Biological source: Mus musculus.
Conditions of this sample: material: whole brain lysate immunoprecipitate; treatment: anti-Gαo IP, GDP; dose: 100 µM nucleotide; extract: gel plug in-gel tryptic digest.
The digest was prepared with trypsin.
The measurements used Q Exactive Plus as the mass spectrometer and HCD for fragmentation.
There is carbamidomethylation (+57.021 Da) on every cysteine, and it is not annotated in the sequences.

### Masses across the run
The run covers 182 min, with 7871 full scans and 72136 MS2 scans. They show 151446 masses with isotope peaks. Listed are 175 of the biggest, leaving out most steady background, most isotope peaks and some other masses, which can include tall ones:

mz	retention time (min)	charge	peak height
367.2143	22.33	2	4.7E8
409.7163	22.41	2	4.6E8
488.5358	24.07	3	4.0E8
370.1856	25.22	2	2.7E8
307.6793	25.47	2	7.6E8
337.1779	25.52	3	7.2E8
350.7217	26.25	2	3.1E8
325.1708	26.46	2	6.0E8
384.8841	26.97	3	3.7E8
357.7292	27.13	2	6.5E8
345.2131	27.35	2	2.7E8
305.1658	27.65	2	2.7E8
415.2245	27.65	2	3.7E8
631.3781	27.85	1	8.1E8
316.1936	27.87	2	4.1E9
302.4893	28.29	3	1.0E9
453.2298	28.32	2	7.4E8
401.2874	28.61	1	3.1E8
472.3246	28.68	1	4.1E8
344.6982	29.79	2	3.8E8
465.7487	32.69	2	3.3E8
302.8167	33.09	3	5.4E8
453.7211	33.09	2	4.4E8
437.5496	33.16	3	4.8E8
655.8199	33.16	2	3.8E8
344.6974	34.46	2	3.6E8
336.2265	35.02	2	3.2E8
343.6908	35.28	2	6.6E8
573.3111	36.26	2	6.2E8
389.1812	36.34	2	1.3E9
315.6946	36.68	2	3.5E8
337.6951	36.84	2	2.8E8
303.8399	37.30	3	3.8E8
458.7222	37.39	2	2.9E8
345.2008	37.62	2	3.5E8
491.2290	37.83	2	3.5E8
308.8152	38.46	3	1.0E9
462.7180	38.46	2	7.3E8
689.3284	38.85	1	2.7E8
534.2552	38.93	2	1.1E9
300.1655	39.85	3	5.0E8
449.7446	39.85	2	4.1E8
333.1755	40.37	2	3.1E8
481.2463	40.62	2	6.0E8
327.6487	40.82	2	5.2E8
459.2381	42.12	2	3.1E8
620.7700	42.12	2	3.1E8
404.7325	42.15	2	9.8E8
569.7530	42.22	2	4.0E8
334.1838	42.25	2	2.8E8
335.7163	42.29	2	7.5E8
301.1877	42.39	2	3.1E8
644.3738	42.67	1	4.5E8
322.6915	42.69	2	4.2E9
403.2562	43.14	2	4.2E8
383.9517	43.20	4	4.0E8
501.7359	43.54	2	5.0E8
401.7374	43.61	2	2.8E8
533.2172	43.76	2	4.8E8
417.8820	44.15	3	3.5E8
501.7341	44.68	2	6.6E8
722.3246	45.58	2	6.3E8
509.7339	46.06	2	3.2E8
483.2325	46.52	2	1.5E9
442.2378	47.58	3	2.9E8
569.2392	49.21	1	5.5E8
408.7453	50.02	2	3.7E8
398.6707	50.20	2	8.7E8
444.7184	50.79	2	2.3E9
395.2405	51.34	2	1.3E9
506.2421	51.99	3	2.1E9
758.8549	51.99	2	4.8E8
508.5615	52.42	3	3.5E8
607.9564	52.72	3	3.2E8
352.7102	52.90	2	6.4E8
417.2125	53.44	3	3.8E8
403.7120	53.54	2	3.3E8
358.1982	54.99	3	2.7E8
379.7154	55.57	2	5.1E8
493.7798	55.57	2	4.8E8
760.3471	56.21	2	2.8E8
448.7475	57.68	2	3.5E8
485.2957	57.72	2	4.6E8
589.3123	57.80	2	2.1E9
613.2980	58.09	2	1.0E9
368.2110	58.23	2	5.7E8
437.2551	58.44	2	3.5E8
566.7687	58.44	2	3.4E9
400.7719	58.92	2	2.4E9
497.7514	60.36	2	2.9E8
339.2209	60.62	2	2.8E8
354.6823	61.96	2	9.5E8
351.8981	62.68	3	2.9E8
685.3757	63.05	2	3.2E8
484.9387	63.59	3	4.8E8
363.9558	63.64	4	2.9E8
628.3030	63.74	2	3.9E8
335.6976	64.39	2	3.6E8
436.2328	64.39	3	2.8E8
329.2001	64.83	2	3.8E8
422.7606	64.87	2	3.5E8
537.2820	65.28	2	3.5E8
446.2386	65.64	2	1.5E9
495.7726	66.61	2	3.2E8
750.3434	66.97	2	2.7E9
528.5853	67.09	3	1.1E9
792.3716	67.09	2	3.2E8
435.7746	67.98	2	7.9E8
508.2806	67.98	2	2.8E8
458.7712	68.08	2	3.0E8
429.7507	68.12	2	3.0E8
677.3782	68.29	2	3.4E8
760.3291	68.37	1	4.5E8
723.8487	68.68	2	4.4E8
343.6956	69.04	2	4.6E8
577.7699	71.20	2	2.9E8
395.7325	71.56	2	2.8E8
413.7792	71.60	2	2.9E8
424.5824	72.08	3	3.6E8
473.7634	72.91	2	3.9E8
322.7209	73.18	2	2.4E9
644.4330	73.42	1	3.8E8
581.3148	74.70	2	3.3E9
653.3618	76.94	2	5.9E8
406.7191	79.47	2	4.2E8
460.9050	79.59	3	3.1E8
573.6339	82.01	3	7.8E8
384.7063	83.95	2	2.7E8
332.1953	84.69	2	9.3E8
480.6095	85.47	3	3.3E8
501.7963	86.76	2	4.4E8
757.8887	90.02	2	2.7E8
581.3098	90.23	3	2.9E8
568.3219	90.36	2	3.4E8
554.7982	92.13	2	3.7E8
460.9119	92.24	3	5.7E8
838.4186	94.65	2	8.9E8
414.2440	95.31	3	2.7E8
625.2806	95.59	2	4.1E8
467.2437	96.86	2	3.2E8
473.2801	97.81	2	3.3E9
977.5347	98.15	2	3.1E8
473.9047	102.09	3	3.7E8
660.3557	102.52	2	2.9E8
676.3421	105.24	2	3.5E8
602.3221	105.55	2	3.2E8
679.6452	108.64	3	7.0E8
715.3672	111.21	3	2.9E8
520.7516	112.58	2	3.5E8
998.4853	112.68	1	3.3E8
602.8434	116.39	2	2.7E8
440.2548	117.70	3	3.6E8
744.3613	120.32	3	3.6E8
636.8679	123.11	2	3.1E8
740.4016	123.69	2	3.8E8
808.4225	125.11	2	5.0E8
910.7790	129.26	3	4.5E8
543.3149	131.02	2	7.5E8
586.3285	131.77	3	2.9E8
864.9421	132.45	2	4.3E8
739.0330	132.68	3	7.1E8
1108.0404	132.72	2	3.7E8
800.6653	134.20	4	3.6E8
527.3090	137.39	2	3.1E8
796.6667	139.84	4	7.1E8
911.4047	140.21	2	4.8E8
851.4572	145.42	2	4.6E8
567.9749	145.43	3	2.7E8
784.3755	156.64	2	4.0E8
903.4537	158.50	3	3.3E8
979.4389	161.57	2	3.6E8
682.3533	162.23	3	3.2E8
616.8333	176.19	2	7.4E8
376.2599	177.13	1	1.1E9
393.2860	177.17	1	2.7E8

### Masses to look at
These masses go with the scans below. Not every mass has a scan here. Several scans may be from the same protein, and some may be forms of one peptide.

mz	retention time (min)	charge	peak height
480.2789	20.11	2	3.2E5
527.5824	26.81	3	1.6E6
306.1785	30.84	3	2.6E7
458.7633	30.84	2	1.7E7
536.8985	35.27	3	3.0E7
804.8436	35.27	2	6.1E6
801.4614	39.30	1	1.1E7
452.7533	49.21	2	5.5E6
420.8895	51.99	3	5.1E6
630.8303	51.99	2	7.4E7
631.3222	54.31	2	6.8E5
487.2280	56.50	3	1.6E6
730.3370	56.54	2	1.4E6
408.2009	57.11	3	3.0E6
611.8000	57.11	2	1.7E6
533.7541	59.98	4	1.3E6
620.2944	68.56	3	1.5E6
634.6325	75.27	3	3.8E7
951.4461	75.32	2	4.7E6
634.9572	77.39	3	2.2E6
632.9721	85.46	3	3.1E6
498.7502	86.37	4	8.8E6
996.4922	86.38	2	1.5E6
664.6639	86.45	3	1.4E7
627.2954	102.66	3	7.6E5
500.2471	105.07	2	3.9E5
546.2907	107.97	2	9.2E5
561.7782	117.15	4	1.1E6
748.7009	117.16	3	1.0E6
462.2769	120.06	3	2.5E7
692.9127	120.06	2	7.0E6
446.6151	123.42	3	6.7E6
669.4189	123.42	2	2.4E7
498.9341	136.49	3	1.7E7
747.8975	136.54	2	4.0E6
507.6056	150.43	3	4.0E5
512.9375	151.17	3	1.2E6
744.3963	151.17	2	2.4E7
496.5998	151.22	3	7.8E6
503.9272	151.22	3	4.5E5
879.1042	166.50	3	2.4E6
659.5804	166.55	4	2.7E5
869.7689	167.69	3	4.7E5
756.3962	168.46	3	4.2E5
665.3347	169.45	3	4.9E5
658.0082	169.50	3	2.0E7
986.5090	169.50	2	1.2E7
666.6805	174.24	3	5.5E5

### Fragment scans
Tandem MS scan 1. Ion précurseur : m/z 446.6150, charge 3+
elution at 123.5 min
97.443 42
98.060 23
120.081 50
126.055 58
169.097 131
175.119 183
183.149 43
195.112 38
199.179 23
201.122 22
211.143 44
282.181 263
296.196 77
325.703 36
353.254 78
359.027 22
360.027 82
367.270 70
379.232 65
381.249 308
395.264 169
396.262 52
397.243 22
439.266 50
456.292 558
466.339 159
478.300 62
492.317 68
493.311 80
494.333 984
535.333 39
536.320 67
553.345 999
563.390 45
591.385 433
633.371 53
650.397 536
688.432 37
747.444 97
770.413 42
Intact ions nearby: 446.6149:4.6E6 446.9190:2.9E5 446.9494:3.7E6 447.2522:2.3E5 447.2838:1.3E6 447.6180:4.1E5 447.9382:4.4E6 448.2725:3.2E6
Fragment matches:
y1: 175.119
y4: 456.292
y5: 553.345
y6: 650.397
y6++: 325.703
y7: 747.444
b2: 211.143
b3: 282.181
b4: 395.264
b5: 494.333
b6: 591.385
b7: 688.432
y4-NH3: 439.266
y5-NH3: 536.320
y6-NH3: 633.371
a2: 183.149
a4: 367.270
a5: 466.339
a6: 563.390
int(PA): 169.097
int(PP): 195.112
int(PPAL): 379.232
int(PALV): 381.249
int(PALVP): 478.300
Sequence: LPALVPPPPPALR 99%
From: Unconventional myosin-XVIIIa (Myo18a, Q9JMH9)

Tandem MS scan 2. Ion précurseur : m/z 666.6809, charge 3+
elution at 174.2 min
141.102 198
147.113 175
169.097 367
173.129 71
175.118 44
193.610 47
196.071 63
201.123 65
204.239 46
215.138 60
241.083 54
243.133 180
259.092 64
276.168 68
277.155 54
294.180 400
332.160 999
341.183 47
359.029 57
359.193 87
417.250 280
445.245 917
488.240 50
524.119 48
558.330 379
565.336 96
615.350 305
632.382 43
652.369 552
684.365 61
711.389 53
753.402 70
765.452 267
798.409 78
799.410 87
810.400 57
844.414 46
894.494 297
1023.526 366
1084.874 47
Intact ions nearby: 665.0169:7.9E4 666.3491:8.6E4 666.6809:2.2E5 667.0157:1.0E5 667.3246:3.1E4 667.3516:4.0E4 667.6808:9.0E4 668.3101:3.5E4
Fragment matches:
y1: 147.113
y2: 294.180
y5: 565.336
y6: 652.369
y7: 765.452
y8: 894.494
b2: 169.097
b3: 332.160
b4: 445.245
b5: 558.330
b6: 615.350
y2-NH3: 277.155
a2: 141.102
a4: 417.250
int(SL-CO): 173.129
int(SL): 201.123
int(LE-CO): 215.138
int(EE-H2O): 241.083
int(LE): 243.133
int(EE): 259.092
int(LSSA): 359.193
Sequence: (+26)-AAYLLGCSLEELSSAIFK 90%
From: Unconventional myosin-XVIIIa (Myo18a, Q9JMH9)

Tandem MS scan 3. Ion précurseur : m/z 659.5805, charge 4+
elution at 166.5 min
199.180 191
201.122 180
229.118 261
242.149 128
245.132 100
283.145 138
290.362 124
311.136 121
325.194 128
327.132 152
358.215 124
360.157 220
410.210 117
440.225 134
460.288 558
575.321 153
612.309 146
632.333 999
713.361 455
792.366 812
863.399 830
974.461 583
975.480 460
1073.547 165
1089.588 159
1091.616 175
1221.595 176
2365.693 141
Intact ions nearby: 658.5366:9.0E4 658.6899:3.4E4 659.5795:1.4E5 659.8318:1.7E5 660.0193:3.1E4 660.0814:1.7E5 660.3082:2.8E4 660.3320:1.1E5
Fragment matches:
y4: 460.288
y5: 575.321
y6: 632.333
y7: 792.366
y8: 863.399
y10: 1089.588
b3: 325.194
b6: 612.309
b7: 713.361
b9: 974.461
b10: 1073.547
int(FY-CO): 283.145
int(FY): 311.136
int(YY): 327.132
int(VFY): 410.210
Sequence: RPASEATFNVFYYLLACGDATLR 99%
From: Unconventional myosin-XVIIIa (Myo18a, Q9JMH9)

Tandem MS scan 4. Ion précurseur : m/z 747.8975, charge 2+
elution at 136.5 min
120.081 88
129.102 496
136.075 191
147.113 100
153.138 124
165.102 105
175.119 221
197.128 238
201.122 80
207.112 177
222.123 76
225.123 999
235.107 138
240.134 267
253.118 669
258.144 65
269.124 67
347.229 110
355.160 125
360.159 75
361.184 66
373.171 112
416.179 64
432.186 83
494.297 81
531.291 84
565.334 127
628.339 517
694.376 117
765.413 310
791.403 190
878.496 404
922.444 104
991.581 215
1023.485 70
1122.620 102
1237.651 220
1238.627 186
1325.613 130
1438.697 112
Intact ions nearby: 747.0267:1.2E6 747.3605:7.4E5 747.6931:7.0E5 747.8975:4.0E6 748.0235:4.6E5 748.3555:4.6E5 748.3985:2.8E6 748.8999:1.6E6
Fragment matches:
y1: 147.113
y3: 347.229
y4: 494.297
y5: 565.334
y6: 694.376
y7: 765.413
y8: 878.496
y9: 991.581
y10: 1122.620
y11: 1237.651
b2: 258.144
b3: 373.171
y1-H2O: 129.102
b2-H2O: 240.134
b3-H2O: 355.160
int(DML): 360.159
immonium F: 120.081
Sequence: EKDMLLAEAFSLK 99%
From: Unconventional myosin-XVIIIa (Myo18a, Q9JMH9)

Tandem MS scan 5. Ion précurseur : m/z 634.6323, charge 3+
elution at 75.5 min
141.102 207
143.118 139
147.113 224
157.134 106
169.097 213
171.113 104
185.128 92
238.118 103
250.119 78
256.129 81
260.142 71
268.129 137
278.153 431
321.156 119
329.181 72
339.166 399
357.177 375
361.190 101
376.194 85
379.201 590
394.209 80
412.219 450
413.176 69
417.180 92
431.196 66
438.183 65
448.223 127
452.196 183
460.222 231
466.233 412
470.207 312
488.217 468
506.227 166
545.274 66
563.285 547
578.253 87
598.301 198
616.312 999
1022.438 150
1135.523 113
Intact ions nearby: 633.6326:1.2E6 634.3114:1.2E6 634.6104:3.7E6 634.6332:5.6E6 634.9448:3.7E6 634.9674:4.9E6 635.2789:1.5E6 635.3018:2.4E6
Fragment matches:
y3: 376.194
y5: 578.253
y9: 1022.438
y10: 1135.523
b2: 171.113
y8-H2O++: 452.196
a2: 143.118
Sequence: VASGSDLHLTDIDSDSNR 90%
From: Unconventional myosin-XVIIIa (Myo18a, Q9JMH9)

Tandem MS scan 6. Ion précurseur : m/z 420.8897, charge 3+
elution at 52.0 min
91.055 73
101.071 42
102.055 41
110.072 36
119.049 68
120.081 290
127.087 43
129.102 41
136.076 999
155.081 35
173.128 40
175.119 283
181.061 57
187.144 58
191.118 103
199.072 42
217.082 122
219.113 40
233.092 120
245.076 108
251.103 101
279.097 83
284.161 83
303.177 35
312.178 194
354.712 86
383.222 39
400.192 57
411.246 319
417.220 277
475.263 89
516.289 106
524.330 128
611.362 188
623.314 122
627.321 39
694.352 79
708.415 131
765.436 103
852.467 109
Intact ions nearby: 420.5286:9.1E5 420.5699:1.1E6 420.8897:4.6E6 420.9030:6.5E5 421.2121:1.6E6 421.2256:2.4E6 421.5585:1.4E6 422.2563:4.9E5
Fragment matches:
y1: 175.119
y2: 303.177
y3: 417.220
y4: 516.289
y3-NH3: 400.192
y5-NH3: 627.321
b3-H2O: 284.161
a2: 173.128
immonium Q: 101.071
Sequence: LSTLSDQVNQR 90%
From: Unconventional myosin-XVIIIa (Myo18a, Q9JMH9)

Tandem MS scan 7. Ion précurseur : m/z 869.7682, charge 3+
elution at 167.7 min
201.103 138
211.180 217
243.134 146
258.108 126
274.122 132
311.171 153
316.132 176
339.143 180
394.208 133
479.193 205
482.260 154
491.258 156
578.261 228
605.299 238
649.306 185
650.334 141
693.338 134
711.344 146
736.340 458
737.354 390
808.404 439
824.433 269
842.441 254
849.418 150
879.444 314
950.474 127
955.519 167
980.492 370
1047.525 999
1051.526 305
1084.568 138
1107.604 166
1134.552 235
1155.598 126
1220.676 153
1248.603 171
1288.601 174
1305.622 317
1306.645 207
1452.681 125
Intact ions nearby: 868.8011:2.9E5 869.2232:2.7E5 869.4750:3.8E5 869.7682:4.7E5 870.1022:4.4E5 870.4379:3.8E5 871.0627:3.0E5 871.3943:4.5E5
Fragment matches:
y5: 491.258
y6: 605.299
y7: 736.340
y8: 849.418
y9: 950.474
y10: 1047.525
y11: 1134.552
y12: 1248.603
y13: 1305.622
y14: 1452.681
b7: 842.441
b8: 955.519
b9: 1084.568
b10: 1155.598
y13-NH3: 1288.601
b2-H2O: 339.143
b6-H2O: 711.344
b7-H2O: 824.433
a1: 201.103
int(LE): 243.134
Sequence: (ac)-WQALSTLLEAFGNSPTIMNGSATR 80%
From: Unconventional myosin-XVIIIa (Myo18a, Q9JMH9), if the peptide is right

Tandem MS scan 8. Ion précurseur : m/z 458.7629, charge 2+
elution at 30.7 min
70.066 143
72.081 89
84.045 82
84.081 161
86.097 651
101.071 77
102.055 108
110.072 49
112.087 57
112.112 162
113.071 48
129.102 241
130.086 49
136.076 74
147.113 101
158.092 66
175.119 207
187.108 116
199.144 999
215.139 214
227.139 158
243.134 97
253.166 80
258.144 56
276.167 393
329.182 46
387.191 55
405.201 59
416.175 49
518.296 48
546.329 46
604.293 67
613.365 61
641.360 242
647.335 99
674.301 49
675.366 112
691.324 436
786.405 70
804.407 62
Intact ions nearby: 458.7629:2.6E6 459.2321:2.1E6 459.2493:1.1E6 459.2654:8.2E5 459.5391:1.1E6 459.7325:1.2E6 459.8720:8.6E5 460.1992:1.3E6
Fragment matches:
y1: 175.119
y2: 276.167
y4: 518.296
y5: 647.335
b5: 641.360
y1-NH3: 158.092
y6-NH3: 786.405
b2-NH3: 253.166
a5: 613.365
immonium E-H2O: 84.045
immonium L/I: 86.097
immonium E: 102.055
immonium R-NH3: 112.087
Sequence: IRELETR 99%
From: Unconventional myosin-XVIIIa (Myo18a, Q9JMH9) (or a close relative)

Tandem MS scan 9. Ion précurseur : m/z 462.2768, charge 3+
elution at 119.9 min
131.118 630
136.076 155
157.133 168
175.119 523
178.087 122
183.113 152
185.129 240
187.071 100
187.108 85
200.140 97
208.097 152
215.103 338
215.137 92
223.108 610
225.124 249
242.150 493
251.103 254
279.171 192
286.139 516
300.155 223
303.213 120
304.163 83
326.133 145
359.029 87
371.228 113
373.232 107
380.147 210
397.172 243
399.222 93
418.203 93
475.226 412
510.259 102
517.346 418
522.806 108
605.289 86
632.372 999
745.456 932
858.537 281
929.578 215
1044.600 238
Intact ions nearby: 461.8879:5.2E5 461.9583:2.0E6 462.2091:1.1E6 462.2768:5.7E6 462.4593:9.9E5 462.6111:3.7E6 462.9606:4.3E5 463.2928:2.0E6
Fragment matches:
y1: 175.119
y2: 303.213
y4: 517.346
y5: 632.372
y6: 745.456
y6++: 373.232
y7: 858.537
y8: 929.578
y9: 1044.600
y9++: 522.806
b2: 242.150
y3-NH3++: 200.140
b2-NH3: 225.124
b5-NH3: 510.259
int(AL-CO): 157.133
int(AL): 185.129
int(DA): 187.071
int(VD-CO): 187.108
int(VD): 215.103
int(VDA): 286.139
int(DAL): 300.155
int(VDAL): 399.222
Sequence: LQVDALIDTIKR 99%
From: Unconventional myosin-XVIIIa (Myo18a, Q9JMH9)

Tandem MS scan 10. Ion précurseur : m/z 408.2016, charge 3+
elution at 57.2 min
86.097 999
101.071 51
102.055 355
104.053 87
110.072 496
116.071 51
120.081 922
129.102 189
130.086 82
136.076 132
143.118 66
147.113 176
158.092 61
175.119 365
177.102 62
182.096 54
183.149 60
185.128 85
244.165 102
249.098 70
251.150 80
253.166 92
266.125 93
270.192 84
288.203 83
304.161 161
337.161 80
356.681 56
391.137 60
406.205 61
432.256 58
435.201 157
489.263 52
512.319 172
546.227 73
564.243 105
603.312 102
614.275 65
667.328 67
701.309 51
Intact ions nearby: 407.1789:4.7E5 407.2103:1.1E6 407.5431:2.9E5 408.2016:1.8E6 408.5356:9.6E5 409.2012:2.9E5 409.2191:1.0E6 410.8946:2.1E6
Fragment matches:
y1: 175.119
y2: 304.161
y3: 435.201
y4: 564.243
b2: 270.192
b4: 512.319
y1-NH3: 158.092
b2-NH3: 253.166
immonium L/I: 86.097
immonium E: 102.055
immonium M: 104.053
Sequence: LRLEM(ox)EMER 99%
From: Unconventional myosin-XVIIIa (Myo18a, Q9JMH9)

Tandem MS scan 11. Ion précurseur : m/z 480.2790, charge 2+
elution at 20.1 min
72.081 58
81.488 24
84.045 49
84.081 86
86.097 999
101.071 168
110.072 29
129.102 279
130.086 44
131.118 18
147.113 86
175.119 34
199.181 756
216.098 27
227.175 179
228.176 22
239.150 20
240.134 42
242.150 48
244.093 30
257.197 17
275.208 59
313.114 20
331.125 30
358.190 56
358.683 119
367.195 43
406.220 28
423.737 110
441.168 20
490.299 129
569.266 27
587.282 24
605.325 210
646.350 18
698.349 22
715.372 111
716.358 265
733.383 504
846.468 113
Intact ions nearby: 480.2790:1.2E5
Fragment matches:
y1: 147.113
y2: 275.208
y4: 490.299
y5: 605.325
y6: 733.383
y6++: 367.195
y7: 846.468
y7++: 423.737
b2: 227.175
y1-H2O: 129.102
y1-NH3: 130.086
y2-H2O: 257.197
y6-H2O: 715.372
y6-NH3: 716.358
y6-H2O++: 358.190
y6-NH3++: 358.683
a2: 199.181
int(SQ): 216.098
int(LQ): 242.150
int(QD): 244.093
int(QDS-H2O): 313.114
int(QDS): 331.125
immonium Q-NH3: 84.045
immonium K-NH3: 84.081
immonium L/I: 86.097
immonium Q: 101.071
Sequence: LLQDSQKK 99%
From: Unconventional myosin-XVIIIa (Myo18a, Q9JMH9)

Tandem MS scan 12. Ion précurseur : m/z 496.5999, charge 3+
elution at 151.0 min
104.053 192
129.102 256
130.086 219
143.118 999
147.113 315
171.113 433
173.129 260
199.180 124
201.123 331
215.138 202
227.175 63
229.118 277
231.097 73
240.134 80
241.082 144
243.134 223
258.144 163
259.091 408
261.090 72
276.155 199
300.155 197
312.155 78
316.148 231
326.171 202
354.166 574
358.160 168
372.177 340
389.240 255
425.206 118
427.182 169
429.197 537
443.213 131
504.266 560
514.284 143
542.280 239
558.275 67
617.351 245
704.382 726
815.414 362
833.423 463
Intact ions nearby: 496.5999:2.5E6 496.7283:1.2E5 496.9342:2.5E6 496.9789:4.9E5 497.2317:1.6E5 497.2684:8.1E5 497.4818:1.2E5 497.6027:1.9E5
Fragment matches:
y1: 147.113
y2: 276.155
y3: 389.240
y4: 504.266
y5: 617.351
y6: 704.382
y7: 833.423
b2: 171.113
b3: 300.155
b4: 429.197
b5: 542.280
y1-H2O: 129.102
y1-NH3: 130.086
y2-H2O: 258.144
y7-H2O: 815.414
a2: 143.118
a5: 514.284
int(SL-CO): 173.129
int(LL-CO): 199.180
int(SL): 201.123
int(EL-CO): 215.138
int(LL): 227.175
int(VE): 229.118
int(EE-CO): 231.097
int(EE-H2O): 241.082
int(EL): 243.134
int(EE): 259.091
int(SLD): 316.148
int(EEL-H2O): 354.166
int(VEE): 358.160
int(EEL): 372.177
Sequence: AVEELLESLDLEK 99%
From: Unconventional myosin-XVIIIa (Myo18a, Q9JMH9)

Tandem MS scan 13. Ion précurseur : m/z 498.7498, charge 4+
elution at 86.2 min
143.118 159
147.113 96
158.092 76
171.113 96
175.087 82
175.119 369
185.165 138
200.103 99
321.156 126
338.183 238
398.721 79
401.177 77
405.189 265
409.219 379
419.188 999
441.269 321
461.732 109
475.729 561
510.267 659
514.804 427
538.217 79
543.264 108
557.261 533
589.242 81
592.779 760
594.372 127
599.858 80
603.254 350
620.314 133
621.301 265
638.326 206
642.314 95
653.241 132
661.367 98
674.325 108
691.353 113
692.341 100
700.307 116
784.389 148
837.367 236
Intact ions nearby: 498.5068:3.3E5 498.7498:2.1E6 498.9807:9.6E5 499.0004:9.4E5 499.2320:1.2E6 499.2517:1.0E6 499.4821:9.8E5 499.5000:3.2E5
Fragment matches:
y1: 175.119
y2: 338.183
y3: 409.219
y4: 510.267
y5: 638.326
b3: 401.177
b5: 603.254
b6: 700.307
b7: 837.367
b7++: 419.188
b8++: 475.729
b9++: 557.261
b10++: 592.779
b11++: 642.314
y1-NH3: 158.092
y2-NH3: 321.156
y5-H2O: 620.314
y5-NH3: 621.301
y6-H2O: 691.353
y6-NH3: 692.341
int(AV-CO): 143.118
int(AV): 171.113
int(AQ): 200.103
Sequence: REDMAPHIYAVAQTAYR 99%
From: Unconventional myosin-XVIIIa (Myo18a, Q9JMH9)

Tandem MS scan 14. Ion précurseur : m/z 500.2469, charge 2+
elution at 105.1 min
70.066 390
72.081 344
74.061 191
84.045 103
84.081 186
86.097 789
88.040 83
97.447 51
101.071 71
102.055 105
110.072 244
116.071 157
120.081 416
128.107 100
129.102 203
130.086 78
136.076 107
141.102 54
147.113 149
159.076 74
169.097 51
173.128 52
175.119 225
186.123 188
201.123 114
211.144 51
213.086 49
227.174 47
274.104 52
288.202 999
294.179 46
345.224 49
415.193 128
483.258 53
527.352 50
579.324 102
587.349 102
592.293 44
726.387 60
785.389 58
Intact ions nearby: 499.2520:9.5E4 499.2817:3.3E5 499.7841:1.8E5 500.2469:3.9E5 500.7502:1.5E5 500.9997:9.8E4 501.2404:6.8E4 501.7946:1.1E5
Fragment matches:
y1: 175.119
y2: 288.202
y5: 579.324
y6: 726.387
b2: 159.076
b3: 274.104
a1: 74.061
int(SL-CO): 173.128
int(SL): 201.123
immonium L/I: 86.097
immonium D: 88.040
immonium F: 120.081
Sequence: TGDFGFSLR 98%
From: Unconventional myosin-XVIIIa (Myo18a, Q9JMH9)

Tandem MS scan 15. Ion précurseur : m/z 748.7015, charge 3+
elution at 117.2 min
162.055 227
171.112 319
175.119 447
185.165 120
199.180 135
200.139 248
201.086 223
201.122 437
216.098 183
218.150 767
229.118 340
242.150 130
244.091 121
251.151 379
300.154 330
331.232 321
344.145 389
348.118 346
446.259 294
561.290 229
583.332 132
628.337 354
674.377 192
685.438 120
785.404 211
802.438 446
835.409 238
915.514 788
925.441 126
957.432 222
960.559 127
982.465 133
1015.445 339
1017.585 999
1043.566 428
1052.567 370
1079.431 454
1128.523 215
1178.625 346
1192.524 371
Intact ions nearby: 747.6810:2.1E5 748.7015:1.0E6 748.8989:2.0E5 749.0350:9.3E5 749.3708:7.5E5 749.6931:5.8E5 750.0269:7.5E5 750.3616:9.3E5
Fragment matches:
y2: 218.150
y3: 331.232
y4: 446.259
y5: 561.290
y6: 674.377
y7: 802.438
y8: 915.514
y9: 1052.567
y10++: 583.332
y14++: 835.409
b2: 200.139
b9: 1079.431
b10: 1192.524
b16++: 957.432
y2-NH3: 201.122
y7-NH3: 785.404
b9-CH4SO: 1015.445
b10-CH4SO: 1128.523
int(EV): 229.118
int(LQ): 242.150
int(LH): 251.151
int(DIA): 300.154
int(IDD): 344.145
Sequence: KAM(ox)EVEMEDLHLQIDDIAK 85%; else KAMEVEM(ox)EDLHLQIDDIAK 10%
Too few site-determining ions to place the modification firmly.
From: Unconventional myosin-XVIIIa (Myo18a, Q9JMH9)

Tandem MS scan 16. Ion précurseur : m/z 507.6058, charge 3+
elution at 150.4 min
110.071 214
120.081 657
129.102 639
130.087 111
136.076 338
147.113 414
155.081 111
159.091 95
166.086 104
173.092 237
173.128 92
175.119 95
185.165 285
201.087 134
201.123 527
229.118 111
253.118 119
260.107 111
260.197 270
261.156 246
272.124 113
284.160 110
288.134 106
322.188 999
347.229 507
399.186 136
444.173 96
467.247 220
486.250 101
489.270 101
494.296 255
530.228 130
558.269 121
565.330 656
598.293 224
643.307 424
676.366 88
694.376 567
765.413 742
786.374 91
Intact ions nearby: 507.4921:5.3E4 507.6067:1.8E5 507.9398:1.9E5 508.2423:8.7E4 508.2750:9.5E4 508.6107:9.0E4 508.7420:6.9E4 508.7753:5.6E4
Compared with scan 4, the neutral mass is about 26.02 Da heavier. Shared peaks include scan 4's y1, y3, y4, y5, y6 and y7. Shifted by that mass: that scan's b2 to 284.160, b3 to 399.186.
Fragment matches:
y1: 147.113
y2: 260.197
y3: 347.229
y4: 494.296
y5: 565.330
y6: 694.376
y7: 765.413
b2: 284.160
b3: 399.186
b4: 530.228
b5: 643.307
y1-H2O: 129.102
y1-NH3: 130.087
y6-H2O: 676.366
int(AE-CO): 173.092
int(SL-CO): 173.128
int(AE): 201.087
int(SL): 201.123
int(AEA): 272.124
immonium F: 120.081
Sequence: (+26)-EKDMLLAEAFSLK 80%
From: Unconventional myosin-XVIIIa (Myo18a, Q9JMH9), if the peptide is right

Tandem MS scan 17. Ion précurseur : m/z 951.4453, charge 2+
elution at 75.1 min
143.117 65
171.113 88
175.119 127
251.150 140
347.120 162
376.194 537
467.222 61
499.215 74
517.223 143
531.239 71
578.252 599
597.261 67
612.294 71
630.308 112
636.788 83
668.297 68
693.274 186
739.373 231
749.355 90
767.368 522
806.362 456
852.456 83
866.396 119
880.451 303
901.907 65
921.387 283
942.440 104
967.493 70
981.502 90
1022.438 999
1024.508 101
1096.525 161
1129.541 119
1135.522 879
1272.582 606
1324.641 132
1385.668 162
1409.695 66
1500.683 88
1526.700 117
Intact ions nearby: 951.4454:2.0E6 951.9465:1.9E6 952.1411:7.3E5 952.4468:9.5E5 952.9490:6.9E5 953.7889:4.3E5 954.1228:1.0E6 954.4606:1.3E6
Same neutral mass as scan 5, in a different charge state and at about the same time. The peaks in common include that scan's b2, y3, y5, y9 and y10.
Fragment matches:
y1: 175.119
y3: 376.194
y5: 578.252
y6: 693.274
y7: 806.362
y8: 921.387
y9: 1022.438
y10: 1135.522
y11: 1272.582
y11++: 636.788
y12: 1385.668
y13: 1500.683
y16++: 866.396
y17++: 901.907
b2: 171.113
b6: 517.223
b7: 630.308
b8: 767.368
b9: 880.451
b10: 981.502
b11: 1096.525
b13: 1324.641
b15: 1526.700
b6-H2O: 499.215
b7-H2O: 612.294
b8-H2O: 749.355
a2: 143.117
a8: 739.373
a9: 852.456
p-H2O++: 942.440
int(LH): 251.150
int(SGSD): 347.120
int(HLTD): 467.222
Sequence: VASGSDLHLTDIDSDSNR 99%
From: Unconventional myosin-XVIIIa (Myo18a, Q9JMH9)

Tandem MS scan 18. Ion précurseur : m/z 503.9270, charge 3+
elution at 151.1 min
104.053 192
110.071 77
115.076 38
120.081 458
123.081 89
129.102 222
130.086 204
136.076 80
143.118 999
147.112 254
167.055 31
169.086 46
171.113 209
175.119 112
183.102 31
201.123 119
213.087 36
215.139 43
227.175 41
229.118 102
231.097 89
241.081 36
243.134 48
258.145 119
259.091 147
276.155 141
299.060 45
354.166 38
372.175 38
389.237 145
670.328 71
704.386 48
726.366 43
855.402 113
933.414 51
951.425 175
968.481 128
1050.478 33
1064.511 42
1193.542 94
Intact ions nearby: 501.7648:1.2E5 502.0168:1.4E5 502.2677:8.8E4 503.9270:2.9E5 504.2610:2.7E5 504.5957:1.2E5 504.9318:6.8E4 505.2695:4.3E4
Compared with scan 12, the neutral mass is about 21.98 Da heavier. Shared peaks include scan 12's b2, y1, y2, y3 and y6. Shifted by that mass: scan 12's y7 to 855.402.
Fragment matches:
y1: 147.112
y2: 276.155
y3: 389.237
y6: 704.386
y7: 855.402
y8: 968.481
y11++: 670.328
b2: 171.113
y1-H2O: 129.102
y1-NH3: 130.086
y2-H2O: 258.145
a2: 143.118
int(SL): 201.123
int(EL-CO): 215.139
int(LL): 227.175
int(VE): 229.118
int(EE-CO): 231.097
int(EE-H2O): 241.081
int(EL): 243.134
int(EE): 259.091
int(EEL-H2O): 354.166
int(EEL): 372.175
Sequence: AVEELLESLDLEK with a sodium ion in place of a proton (+21.982 Da) (unlocalised) 90%
From: Unconventional myosin-XVIIIa (Myo18a, Q9JMH9)

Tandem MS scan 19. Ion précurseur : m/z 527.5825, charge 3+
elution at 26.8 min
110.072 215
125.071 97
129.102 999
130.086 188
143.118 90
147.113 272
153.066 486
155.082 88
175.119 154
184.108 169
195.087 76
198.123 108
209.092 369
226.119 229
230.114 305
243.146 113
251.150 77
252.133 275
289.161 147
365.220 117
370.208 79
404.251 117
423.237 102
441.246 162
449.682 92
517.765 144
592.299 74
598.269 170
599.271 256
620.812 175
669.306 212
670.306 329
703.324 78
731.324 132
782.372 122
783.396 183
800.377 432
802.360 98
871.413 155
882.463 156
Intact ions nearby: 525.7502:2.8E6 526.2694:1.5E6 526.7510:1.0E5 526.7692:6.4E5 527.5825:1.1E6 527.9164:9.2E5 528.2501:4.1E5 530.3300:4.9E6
Fragment matches:
y1: 147.113
y4: 404.251
y8++: 449.682
b2: 243.146
y1-H2O: 129.102
y1-NH3: 130.086
y7-H3PO4: 703.324
y8-H3PO4: 800.377
y9-H3PO4: 871.413
y12-H3PO4++: 592.299
y13-H3PO4++: 620.812
b2-NH3: 226.119
int(KGPS): 370.208
Sequence: NKGPSKAPS(ph)DDGSLK 95%
From: Unconventional myosin-XVIIIa (Myo18a, Q9JMH9)

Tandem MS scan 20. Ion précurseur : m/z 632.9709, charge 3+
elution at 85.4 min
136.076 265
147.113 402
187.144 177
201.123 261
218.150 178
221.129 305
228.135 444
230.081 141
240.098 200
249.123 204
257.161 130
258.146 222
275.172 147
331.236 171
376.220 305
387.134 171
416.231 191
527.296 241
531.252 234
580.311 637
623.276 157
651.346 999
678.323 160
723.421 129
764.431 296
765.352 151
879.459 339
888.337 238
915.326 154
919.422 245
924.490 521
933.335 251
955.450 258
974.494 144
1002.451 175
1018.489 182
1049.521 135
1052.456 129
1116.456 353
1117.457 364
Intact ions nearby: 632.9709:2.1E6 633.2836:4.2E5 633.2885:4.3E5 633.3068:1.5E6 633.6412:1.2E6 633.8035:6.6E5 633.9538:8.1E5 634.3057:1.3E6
Fragment matches:
y1: 147.113
y2: 275.172
y3: 376.220
y5: 580.311
y6: 651.346
y7: 764.431
y8: 879.459
y2-H2O: 257.161
y2-NH3: 258.146
b2-NH3: 240.098
b3-NH3: 387.134
b7-NH3: 888.337
b9-NH3: 1116.456
int(FT-CO): 221.129
int(FT): 249.123
b9-NH3 isotope: 1117.457
Sequence: QQM(ox)EEKDLDIAGFTQK 90%
From: Unconventional myosin-XVIIIa (Myo18a, Q9JMH9)

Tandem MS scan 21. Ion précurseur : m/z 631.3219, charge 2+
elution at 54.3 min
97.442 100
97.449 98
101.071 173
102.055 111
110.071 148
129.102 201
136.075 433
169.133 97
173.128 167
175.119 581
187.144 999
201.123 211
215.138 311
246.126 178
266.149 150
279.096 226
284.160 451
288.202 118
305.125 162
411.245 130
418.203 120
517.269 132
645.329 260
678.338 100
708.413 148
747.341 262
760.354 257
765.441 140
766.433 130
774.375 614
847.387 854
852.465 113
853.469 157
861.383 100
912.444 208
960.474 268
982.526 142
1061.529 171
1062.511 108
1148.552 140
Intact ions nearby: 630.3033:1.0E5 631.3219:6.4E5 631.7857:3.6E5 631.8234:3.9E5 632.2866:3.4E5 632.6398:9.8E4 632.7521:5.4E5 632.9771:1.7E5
Relative to scan 6, this peptide measures about 0.98 Da heavier. Recurring here: scan 6's y1. Shifted by that mass: scan 6's y3 to 418.203, y4 to 517.269.
Fragment matches:
y1: 175.119
y3: 418.203
y4: 517.269
y5: 645.329
y6: 760.354
y7: 847.387
y8: 960.474
y9: 1061.529
y10: 1148.552
b2: 201.123
b3-H2O: 284.160
a2: 173.128
immonium Q: 101.071
Sequence: LSTLSDQVNQ(deam)R 85%; else LSTLSDQVN(deam)QR 10%
Too few site-determining ions to place the modification firmly.
From: Unconventional myosin-XVIIIa (Myo18a, Q9JMH9)

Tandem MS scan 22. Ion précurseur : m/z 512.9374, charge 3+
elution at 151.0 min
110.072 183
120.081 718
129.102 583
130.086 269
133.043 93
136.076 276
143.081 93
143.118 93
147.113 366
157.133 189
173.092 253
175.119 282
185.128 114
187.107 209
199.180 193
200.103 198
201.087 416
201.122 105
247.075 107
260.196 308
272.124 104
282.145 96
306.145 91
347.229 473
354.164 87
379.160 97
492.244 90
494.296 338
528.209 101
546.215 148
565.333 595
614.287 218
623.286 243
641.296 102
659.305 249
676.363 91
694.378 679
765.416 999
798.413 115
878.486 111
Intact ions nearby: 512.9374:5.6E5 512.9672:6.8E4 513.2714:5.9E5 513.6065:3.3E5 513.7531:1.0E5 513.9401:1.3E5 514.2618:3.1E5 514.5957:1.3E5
Compared with scan 4, the neutral mass is about 42.01 Da heavier. Recurring here: that scan's y1, y3, y4, y5, y6, y7 and y8.
Fragment matches:
y1: 147.113
y2: 260.196
y3: 347.229
y4: 494.296
y5: 565.333
y6: 694.378
y7: 765.416
y8: 878.486
b4: 546.215
b5: 659.305
y1-H2O: 129.102
y1-NH3: 130.086
y6-H2O: 676.363
b2-H2O: 282.145
b4-H2O: 528.209
b5-H2O: 641.296
int(LA-CO): 157.133
int(AE-CO): 173.092
int(LA): 185.128
int(AE): 201.087
int(SL): 201.122
int(DM): 247.075
int(AEA): 272.124
int(AFS): 306.145
immonium F: 120.081
Sequence: (ac)-EKDMLLAEAFSLK 75%; else EK(ac)DMLLAEAFSLK 10%
Too few site-determining ions to place the modification firmly.
From: Unconventional myosin-XVIIIa (Myo18a, Q9JMH9)

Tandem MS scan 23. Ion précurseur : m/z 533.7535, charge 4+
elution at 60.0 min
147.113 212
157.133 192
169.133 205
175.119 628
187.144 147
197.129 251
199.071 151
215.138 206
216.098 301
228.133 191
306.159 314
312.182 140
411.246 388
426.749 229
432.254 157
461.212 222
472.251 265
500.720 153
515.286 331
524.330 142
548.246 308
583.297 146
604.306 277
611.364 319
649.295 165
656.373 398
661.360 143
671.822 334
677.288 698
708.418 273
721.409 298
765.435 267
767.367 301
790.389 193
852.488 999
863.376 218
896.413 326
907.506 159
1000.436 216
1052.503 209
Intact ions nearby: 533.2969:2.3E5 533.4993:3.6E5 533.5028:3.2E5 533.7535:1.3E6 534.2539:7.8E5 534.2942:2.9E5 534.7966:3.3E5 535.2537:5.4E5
Fragment matches:
y1: 147.113
y3: 432.254
y5: 661.360
y11++: 671.822
b3: 461.212
b4: 548.246
b5: 677.288
a5: 649.295
Sequence: (ac)-RFDSELSQAHEETQREK 40%
From: Unconventional myosin-XVIIIa (Myo18a, Q9JMH9), if the peptide is right

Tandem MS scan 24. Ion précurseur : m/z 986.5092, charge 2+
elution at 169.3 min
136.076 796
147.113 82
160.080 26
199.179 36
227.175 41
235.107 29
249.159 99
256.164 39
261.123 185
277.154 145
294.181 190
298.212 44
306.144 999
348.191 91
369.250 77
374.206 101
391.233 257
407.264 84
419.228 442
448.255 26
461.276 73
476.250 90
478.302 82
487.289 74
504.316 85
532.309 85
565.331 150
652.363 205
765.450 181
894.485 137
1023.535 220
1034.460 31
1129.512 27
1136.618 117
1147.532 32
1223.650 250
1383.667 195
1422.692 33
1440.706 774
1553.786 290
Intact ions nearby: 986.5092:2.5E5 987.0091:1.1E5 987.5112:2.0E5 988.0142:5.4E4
Against scan 2, this peptide measures about 26.02 Da lighter. Shared peaks include scan 2's y1, y2, y5, y6, y7 and y8. Shifted by that mass: scan 2's b3 to 306.144, b4 to 419.228, b5 to 532.309.
Fragment matches:
y1: 147.113
y2: 294.181
y3: 407.264
y4: 478.302
y5: 565.331
y6: 652.363
y7: 765.450
y8: 894.485
y9: 1023.535
y10: 1136.618
y11: 1223.650
y13: 1440.706
y14: 1553.786
b3: 306.144
b4: 419.228
b5: 532.309
y2-NH3: 277.154
y4-NH3: 461.276
y13-H2O: 1422.692
a4: 391.233
a5: 504.316
int(LL-CO): 199.179
int(LL): 227.175
int(AY): 235.107
int(AYL): 348.191
immonium Y: 136.076
Sequence: AAYLLGCSLEELSSAIFK 99%
From: Unconventional myosin-XVIIIa (Myo18a, Q9JMH9)

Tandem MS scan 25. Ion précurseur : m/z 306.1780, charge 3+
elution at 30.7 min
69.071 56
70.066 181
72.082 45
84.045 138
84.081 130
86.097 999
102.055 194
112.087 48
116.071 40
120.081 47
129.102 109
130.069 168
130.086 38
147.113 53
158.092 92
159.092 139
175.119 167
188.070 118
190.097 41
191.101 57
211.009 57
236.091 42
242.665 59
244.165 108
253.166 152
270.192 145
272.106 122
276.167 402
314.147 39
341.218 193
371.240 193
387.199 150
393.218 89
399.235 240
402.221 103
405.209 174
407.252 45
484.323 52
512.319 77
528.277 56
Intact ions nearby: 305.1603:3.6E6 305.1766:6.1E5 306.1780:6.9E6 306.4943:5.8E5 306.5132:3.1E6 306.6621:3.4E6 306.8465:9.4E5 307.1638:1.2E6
Fragment matches:
y1: 175.119
y2: 276.167
y3: 405.209
y6++: 402.221
b2: 270.192
b3: 399.235
b4: 512.319
y1-NH3: 158.092
y3-H2O: 387.199
y6-H2O++: 393.218
b2-NH3: 253.166
a3: 371.240
a4: 484.323
int(RELE): 528.277
immonium E-H2O: 84.045
immonium L/I: 86.097
immonium E: 102.055
immonium R-NH3: 112.087
Sequence: IRELETR 99%
From: Unconventional myosin-XVIIIa (Myo18a, Q9JMH9) (or a close relative)

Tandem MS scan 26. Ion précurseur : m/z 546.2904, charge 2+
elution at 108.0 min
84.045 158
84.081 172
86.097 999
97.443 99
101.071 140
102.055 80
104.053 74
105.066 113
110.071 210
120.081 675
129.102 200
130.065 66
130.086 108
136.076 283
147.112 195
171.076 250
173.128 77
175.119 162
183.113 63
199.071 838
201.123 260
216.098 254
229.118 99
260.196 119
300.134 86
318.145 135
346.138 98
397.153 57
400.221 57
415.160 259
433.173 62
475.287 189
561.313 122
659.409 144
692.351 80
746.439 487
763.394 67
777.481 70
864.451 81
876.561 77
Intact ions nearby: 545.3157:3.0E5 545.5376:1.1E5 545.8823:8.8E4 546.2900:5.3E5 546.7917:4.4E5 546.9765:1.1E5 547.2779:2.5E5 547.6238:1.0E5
Fragment matches:
y1: 147.112
y2: 260.196
y4: 475.287
y6: 659.409
y7: 746.439
b2: 199.071
b3: 346.138
b4: 433.173
y1-H2O: 129.102
y1-NH3: 130.086
b4-H2O: 415.160
a2: 171.076
a3: 318.145
int(SL-CO): 173.128
int(SL-H2O): 183.113
int(SL): 201.123
int(SQ): 216.098
int(LASQ): 400.221
immonium Q-NH3: 84.045
immonium K-NH3: 84.081
immonium L/I: 86.097
immonium Q: 101.071
immonium F: 120.081
Sequence: (+26)-DGFSLASQLK 85%
From: Unconventional myosin-XVIIIa (Myo18a, Q9JMH9)

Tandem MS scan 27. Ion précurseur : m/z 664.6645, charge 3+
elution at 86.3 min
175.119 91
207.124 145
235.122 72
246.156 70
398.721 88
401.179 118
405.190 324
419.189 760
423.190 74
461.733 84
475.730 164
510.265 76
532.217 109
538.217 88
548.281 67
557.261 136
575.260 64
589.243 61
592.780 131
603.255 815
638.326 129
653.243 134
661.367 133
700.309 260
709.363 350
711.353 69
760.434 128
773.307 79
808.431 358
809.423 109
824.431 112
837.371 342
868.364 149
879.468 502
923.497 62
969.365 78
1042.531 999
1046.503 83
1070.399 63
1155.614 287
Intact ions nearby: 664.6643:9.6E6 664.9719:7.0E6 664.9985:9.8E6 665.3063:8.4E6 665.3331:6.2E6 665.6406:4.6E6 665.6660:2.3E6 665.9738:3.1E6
The same neutral mass as scan 13, in a different charge state and at about the same time. Shared peaks include scan 13's b7, b7++, b8++, b9++, b10++, y1, y4 and y5.
Fragment matches:
y1: 175.119
y4: 510.265
y5: 638.326
y6: 709.363
y7: 808.431
y8: 879.468
y9: 1042.531
y10: 1155.614
b3: 401.179
b4: 532.217
b5: 603.255
b6: 700.309
b7: 837.371
b7++: 419.189
b8++: 475.730
b9++: 557.261
b10++: 592.780
a5: 575.260
Sequence: REDMAPHIYAVAQTAYR 99%
From: Unconventional myosin-XVIIIa (Myo18a, Q9JMH9)

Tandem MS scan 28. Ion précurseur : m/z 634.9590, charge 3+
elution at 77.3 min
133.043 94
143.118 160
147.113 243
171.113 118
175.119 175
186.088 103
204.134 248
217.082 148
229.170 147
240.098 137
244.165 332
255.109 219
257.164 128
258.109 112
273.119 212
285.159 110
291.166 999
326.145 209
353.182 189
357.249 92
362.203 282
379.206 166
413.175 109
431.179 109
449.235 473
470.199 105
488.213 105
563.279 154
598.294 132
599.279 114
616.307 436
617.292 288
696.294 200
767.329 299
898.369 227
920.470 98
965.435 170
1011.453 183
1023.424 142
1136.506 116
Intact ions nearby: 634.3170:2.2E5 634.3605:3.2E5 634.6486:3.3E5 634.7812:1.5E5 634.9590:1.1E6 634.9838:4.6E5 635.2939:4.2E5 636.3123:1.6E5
Fragment matches:
y1: 175.119
y9: 1023.424
y10: 1136.506
b2: 171.113
y2-NH3: 273.119
a2: 143.118
Sequence: VASGSDLHLTDIDSDSN(deam)R 40%
From: Unconventional myosin-XVIIIa (Myo18a, Q9JMH9), if the peptide is right

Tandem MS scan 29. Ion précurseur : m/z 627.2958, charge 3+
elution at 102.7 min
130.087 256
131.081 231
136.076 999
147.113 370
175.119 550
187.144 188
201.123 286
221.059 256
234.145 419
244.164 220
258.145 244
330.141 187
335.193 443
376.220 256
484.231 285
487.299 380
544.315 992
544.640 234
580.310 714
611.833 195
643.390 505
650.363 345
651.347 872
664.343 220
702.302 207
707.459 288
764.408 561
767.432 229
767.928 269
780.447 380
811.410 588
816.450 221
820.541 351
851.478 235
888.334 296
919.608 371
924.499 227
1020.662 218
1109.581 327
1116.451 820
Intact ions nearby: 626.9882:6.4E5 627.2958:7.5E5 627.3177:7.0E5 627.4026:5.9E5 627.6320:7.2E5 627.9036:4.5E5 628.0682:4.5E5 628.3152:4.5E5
Relative to scan 20, this peptide measures about 17.03 Da lighter. Shared peaks include that scan's y1, y3, y5 and y6.
Fragment matches:
y1: 147.113
y3: 376.220
y5: 580.310
y6: 651.347
b7: 888.334
b9: 1116.451
y1-NH3: 130.087
y2-NH3: 258.145
Sequence: (pyro)-QQM(ox)EEKDLDIAGFTQK 90%
From: Unconventional myosin-XVIIIa (Myo18a, Q9JMH9)

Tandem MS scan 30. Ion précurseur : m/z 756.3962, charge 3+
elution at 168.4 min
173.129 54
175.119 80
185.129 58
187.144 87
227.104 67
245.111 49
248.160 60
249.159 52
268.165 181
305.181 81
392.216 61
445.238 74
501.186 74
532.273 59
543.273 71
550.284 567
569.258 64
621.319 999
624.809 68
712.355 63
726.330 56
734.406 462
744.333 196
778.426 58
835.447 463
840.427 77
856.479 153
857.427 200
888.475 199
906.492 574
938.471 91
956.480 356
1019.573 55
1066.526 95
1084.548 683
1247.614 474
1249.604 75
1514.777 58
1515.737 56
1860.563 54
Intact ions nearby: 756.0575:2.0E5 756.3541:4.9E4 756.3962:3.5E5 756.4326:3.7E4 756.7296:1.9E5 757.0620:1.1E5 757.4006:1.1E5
Fragment matches:
y2: 248.160
y3: 305.181
y4: 392.216
y6: 550.284
y7: 621.319
y8: 734.406
y9: 835.447
y10: 906.492
y11: 1019.573
b9++: 543.273
b10++: 624.809
b17++: 938.471
y6-H2O: 532.273
y10-H2O: 888.475
y10-NH3++: 445.238
b13-H2O: 1515.737
int(LA): 185.129
Sequence: (carb)-TTSFQHLVQYLATIAGTSGTK 80%
From: Unconventional myosin-XVIIIa (Myo18a, Q9JMH9), if the peptide is right

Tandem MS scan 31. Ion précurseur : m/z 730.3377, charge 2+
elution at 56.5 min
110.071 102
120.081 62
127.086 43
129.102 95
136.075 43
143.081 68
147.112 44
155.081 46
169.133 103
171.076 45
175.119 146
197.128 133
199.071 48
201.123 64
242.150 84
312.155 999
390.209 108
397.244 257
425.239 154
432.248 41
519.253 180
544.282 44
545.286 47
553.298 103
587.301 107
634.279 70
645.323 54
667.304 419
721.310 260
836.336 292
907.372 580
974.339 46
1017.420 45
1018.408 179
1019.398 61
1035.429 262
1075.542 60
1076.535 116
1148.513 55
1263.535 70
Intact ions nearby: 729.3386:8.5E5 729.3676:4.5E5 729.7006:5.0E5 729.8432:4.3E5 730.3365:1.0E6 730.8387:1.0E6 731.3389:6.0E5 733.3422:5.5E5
Fragment matches:
y1: 175.119
y3: 390.209
y4: 519.253
y5: 634.279
y6: 721.310
y7: 836.336
y8: 907.372
y9: 1035.429
y10: 1148.513
y11: 1263.535
b2: 197.128
b3: 312.155
b4: 425.239
b5: 553.298
y9-H2O: 1017.420
y9-NH3: 1018.408
a2: 169.133
a4: 397.244
int(LQ): 242.150
Sequence: (+26)-LGDLQADSDESQR 85%
From: Unconventional myosin-XVIIIa (Myo18a, Q9JMH9)

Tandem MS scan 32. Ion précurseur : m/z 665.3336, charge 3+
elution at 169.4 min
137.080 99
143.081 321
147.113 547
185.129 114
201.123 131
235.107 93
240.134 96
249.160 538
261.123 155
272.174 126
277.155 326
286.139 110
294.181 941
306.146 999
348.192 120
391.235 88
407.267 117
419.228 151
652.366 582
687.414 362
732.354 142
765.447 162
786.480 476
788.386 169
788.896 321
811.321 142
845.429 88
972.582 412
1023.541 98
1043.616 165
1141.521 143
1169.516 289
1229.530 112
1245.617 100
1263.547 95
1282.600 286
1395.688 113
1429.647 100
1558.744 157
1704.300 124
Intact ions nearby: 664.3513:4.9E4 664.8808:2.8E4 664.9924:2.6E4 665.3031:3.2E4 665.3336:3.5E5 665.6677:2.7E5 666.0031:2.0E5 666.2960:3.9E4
Against scan 24, the neutral mass is about 21.98 Da heavier. The peaks in common include scan 24's b3, b4, y1, y2, y3, y6 and y7. Moved by the same mass: scan 24's y11 to 1245.617.
Fragment matches:
y1: 147.113
y2: 294.181
y3: 407.267
y6: 652.366
y7: 765.447
y11: 1245.617
y14++: 788.386
b2: 143.081
b3: 306.146
b4: 419.228
b11: 1229.530
b13: 1429.647
y2-NH3: 277.155
y14-NH3: 1558.744
a4: 391.235
int(AI): 185.129
int(SL): 201.123
int(AY): 235.107
int(AYL): 348.192
Sequence: AAYLLGCSLEELSSAIFK with a sodium ion in place of a proton (+21.982 Da) (unlocalised) 90%
From: Unconventional myosin-XVIIIa (Myo18a, Q9JMH9)

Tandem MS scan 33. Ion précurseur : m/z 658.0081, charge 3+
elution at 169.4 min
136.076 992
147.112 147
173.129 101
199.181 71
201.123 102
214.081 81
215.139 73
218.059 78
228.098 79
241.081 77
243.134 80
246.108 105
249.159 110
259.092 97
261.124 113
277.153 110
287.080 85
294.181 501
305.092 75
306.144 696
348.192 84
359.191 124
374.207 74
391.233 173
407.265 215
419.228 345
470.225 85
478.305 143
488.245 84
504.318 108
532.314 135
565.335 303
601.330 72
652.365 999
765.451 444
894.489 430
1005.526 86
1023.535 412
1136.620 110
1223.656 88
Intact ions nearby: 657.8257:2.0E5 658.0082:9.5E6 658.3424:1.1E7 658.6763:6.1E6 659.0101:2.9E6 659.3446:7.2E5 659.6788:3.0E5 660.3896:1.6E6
The same neutral mass as scan 24, at another charge and at about the same time. Recurring here: scan 24's y4, y5, y6, y7, y8, y9, y10 and y11.
Fragment matches:
y1: 147.112
y2: 294.181
y3: 407.265
y4: 478.305
y5: 565.335
y6: 652.365
y7: 765.451
y8: 894.489
y9: 1023.535
y10: 1136.620
y11: 1223.656
b3: 306.144
b4: 419.228
b5: 532.314
y2-NH3: 277.153
y9-H2O: 1005.526
a4: 391.233
a5: 504.318
int(SL-CO): 173.129
int(SL): 201.123
int(LE-CO): 215.139
int(GC): 218.059
int(SSA-H2O): 228.098
int(EE-H2O): 241.081
int(LE): 243.134
int(SSA): 246.108
int(EE): 259.092
int(GCS-H2O): 287.080
int(GCS): 305.092
int(AYL): 348.192
int(LSSA): 359.191
immonium Y: 136.076
Sequence: AAYLLGCSLEELSSAIFK 99%
From: Unconventional myosin-XVIIIa (Myo18a, Q9JMH9)

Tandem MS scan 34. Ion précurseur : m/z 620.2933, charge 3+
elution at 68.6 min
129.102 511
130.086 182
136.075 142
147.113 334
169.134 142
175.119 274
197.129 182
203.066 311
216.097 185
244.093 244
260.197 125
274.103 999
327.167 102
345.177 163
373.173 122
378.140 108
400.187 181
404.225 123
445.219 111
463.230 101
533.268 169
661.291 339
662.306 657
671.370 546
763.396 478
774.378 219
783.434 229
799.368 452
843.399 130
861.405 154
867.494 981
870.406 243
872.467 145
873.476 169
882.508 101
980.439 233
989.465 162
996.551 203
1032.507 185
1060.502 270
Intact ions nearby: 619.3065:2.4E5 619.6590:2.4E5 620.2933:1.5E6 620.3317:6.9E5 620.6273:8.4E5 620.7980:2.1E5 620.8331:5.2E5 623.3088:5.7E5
Fragment matches:
y1: 175.119
y3: 404.225
y4: 533.268
y5: 662.306
y6: 799.368
y6++: 400.187
y7: 870.406
b3: 445.219
b5: 661.291
b6: 774.378
b7: 861.405
b8: 989.465
b9: 1060.502
b7-H2O: 843.399
a9: 1032.507
Sequence: (+26)-RFDSELSQAHEETQR 55%
From: Unconventional myosin-XVIIIa (Myo18a, Q9JMH9), if the peptide is right

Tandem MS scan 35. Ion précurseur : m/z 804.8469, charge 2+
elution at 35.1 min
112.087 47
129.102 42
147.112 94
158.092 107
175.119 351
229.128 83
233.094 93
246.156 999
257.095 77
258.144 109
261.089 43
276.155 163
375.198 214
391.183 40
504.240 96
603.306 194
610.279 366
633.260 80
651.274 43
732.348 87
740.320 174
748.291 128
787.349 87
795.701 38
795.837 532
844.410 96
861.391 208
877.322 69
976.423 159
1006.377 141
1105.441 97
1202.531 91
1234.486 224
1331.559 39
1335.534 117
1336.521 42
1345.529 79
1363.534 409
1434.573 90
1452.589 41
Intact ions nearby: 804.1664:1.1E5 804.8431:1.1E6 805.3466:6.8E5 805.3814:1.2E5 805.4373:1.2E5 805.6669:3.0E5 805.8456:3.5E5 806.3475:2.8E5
Fragment matches:
y1: 175.119
y2: 246.156
y3: 375.198
y4: 504.240
y5: 603.306
y6: 732.348
y7: 861.391
y8: 976.423
y10++: 610.279
y12++: 740.320
b2: 261.089
b5: 633.260
b6: 748.291
b8: 1006.377
b9: 1105.441
b10: 1234.486
b11: 1363.534
b12: 1434.573
y1-NH3: 158.092
y2-NH3: 229.128
y10-NH3: 1202.531
y11-NH3: 1331.559
b11-H2O: 1345.529
a2: 233.094
a11: 1335.534
p-H2O++: 795.837
immonium R-NH3: 112.087
Sequence: EMESRDEEVEEAR 99%
From: Unconventional myosin-XVIIIa (Myo18a, Q9JMH9)

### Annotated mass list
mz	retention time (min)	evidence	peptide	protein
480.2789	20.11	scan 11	LLQDSQKK	Myo18a
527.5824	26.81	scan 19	NKGPSKAPS(ph)DDGSLK	Myo18a
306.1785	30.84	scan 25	IRELETR	Myo18a (or a close relative)
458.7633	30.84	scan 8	IRELETR	Myo18a (or a close relative)
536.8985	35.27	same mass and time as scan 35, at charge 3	EMESRDEEVEEAR	Myo18a
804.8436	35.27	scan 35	EMESRDEEVEEAR	Myo18a
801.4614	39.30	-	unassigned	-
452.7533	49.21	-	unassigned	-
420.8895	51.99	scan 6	LSTLSDQVNQR	Myo18a
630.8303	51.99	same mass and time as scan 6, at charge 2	LSTLSDQVNQR	Myo18a
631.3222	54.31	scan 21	LSTLSDQVNQ(deam)R (site uncertain)	Myo18a
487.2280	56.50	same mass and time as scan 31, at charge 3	(+26)-LGDLQADSDESQR	Myo18a
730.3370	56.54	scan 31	(+26)-LGDLQADSDESQR	Myo18a
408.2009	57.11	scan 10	LRLEM(ox)EMER	Myo18a
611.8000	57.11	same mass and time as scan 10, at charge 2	LRLEM(ox)EMER	Myo18a
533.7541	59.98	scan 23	(ac)-RFDSELSQAHEETQREK (only a guess)	Myo18a, if the peptide is right
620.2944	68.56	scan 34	(+26)-RFDSELSQAHEETQR (uncertain)	Myo18a, if the peptide is right
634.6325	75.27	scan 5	VASGSDLHLTDIDSDSNR	Myo18a
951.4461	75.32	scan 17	VASGSDLHLTDIDSDSNR	Myo18a
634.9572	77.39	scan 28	VASGSDLHLTDIDSDSN(deam)R (only a guess)	Myo18a, if the peptide is right
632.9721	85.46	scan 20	QQM(ox)EEKDLDIAGFTQK	Myo18a
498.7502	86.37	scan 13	REDMAPHIYAVAQTAYR	Myo18a
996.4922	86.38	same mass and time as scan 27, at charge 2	REDMAPHIYAVAQTAYR	Myo18a
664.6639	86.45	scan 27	REDMAPHIYAVAQTAYR	Myo18a
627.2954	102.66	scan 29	(pyro)-QQM(ox)EEKDLDIAGFTQK	Myo18a
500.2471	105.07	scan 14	TGDFGFSLR	Myo18a
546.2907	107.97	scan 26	(+26)-DGFSLASQLK	Myo18a
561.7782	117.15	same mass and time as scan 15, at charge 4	KAM(ox)EVEMEDLHLQIDDIAK (site uncertain)	Myo18a
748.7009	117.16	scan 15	KAM(ox)EVEMEDLHLQIDDIAK (site uncertain)	Myo18a
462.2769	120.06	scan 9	LQVDALIDTIKR	Myo18a
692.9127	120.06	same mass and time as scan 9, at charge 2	LQVDALIDTIKR	Myo18a
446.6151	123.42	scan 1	LPALVPPPPPALR	Myo18a
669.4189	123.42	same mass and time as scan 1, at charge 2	LPALVPPPPPALR	Myo18a
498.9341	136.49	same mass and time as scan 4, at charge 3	EKDMLLAEAFSLK	Myo18a
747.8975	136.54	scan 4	EKDMLLAEAFSLK	Myo18a
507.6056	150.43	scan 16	(+26)-EKDMLLAEAFSLK (uncertain)	Myo18a, if the peptide is right
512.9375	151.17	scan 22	(ac)-EKDMLLAEAFSLK (site uncertain)	Myo18a
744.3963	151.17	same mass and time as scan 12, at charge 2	AVEELLESLDLEK	Myo18a
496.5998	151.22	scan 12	AVEELLESLDLEK	Myo18a
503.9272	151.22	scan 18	AVEELLESLDLEK and a sodium ion in place of a proton (+21.982 Da), position not fixed by the fragments	Myo18a
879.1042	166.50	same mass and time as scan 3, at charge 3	RPASEATFNVFYYLLACGDATLR	Myo18a
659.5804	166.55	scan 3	RPASEATFNVFYYLLACGDATLR	Myo18a
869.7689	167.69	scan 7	(ac)-WQALSTLLEAFGNSPTIMNGSATR (uncertain)	Myo18a, if the peptide is right
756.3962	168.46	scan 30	(carb)-TTSFQHLVQYLATIAGTSGTK (uncertain)	Myo18a, if the peptide is right
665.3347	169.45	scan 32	AAYLLGCSLEELSSAIFK with a sodium ion in place of a proton (+21.982 Da); the site is not settled	Myo18a
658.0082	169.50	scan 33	AAYLLGCSLEELSSAIFK	Myo18a
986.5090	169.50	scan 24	AAYLLGCSLEELSSAIFK	Myo18a
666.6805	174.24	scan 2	(+26)-AAYLLGCSLEELSSAIFK	Myo18a

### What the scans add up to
- Scans 1, 2, 3, 4, 5, 6, 8, 9, 10, 11, 12, 13, 14, 15, 17, 18, 19, 20, 21, 22, 24, 25, 26, 27, 29, 31, 32, 33 and 35: 19 peptides of Unconventional myosin-XVIIIa (Myo18a, Q9JMH9). These scans cover residues 70-87, 207-219, 228-236, 358-367, 467-483, 588-610, 698-715, 957-964, 1023-1034, 1144-1156, 1407-1419, 1483-1511, 1569-1577, 1585-1597, 1632-1642, 1703-1721, 1820-1826 and 1986-2000 of its 2050 residues. 1 of the peptides could also come from a close relative. Scans 7, 16, 23, 28, 30 and 34 may belong here too.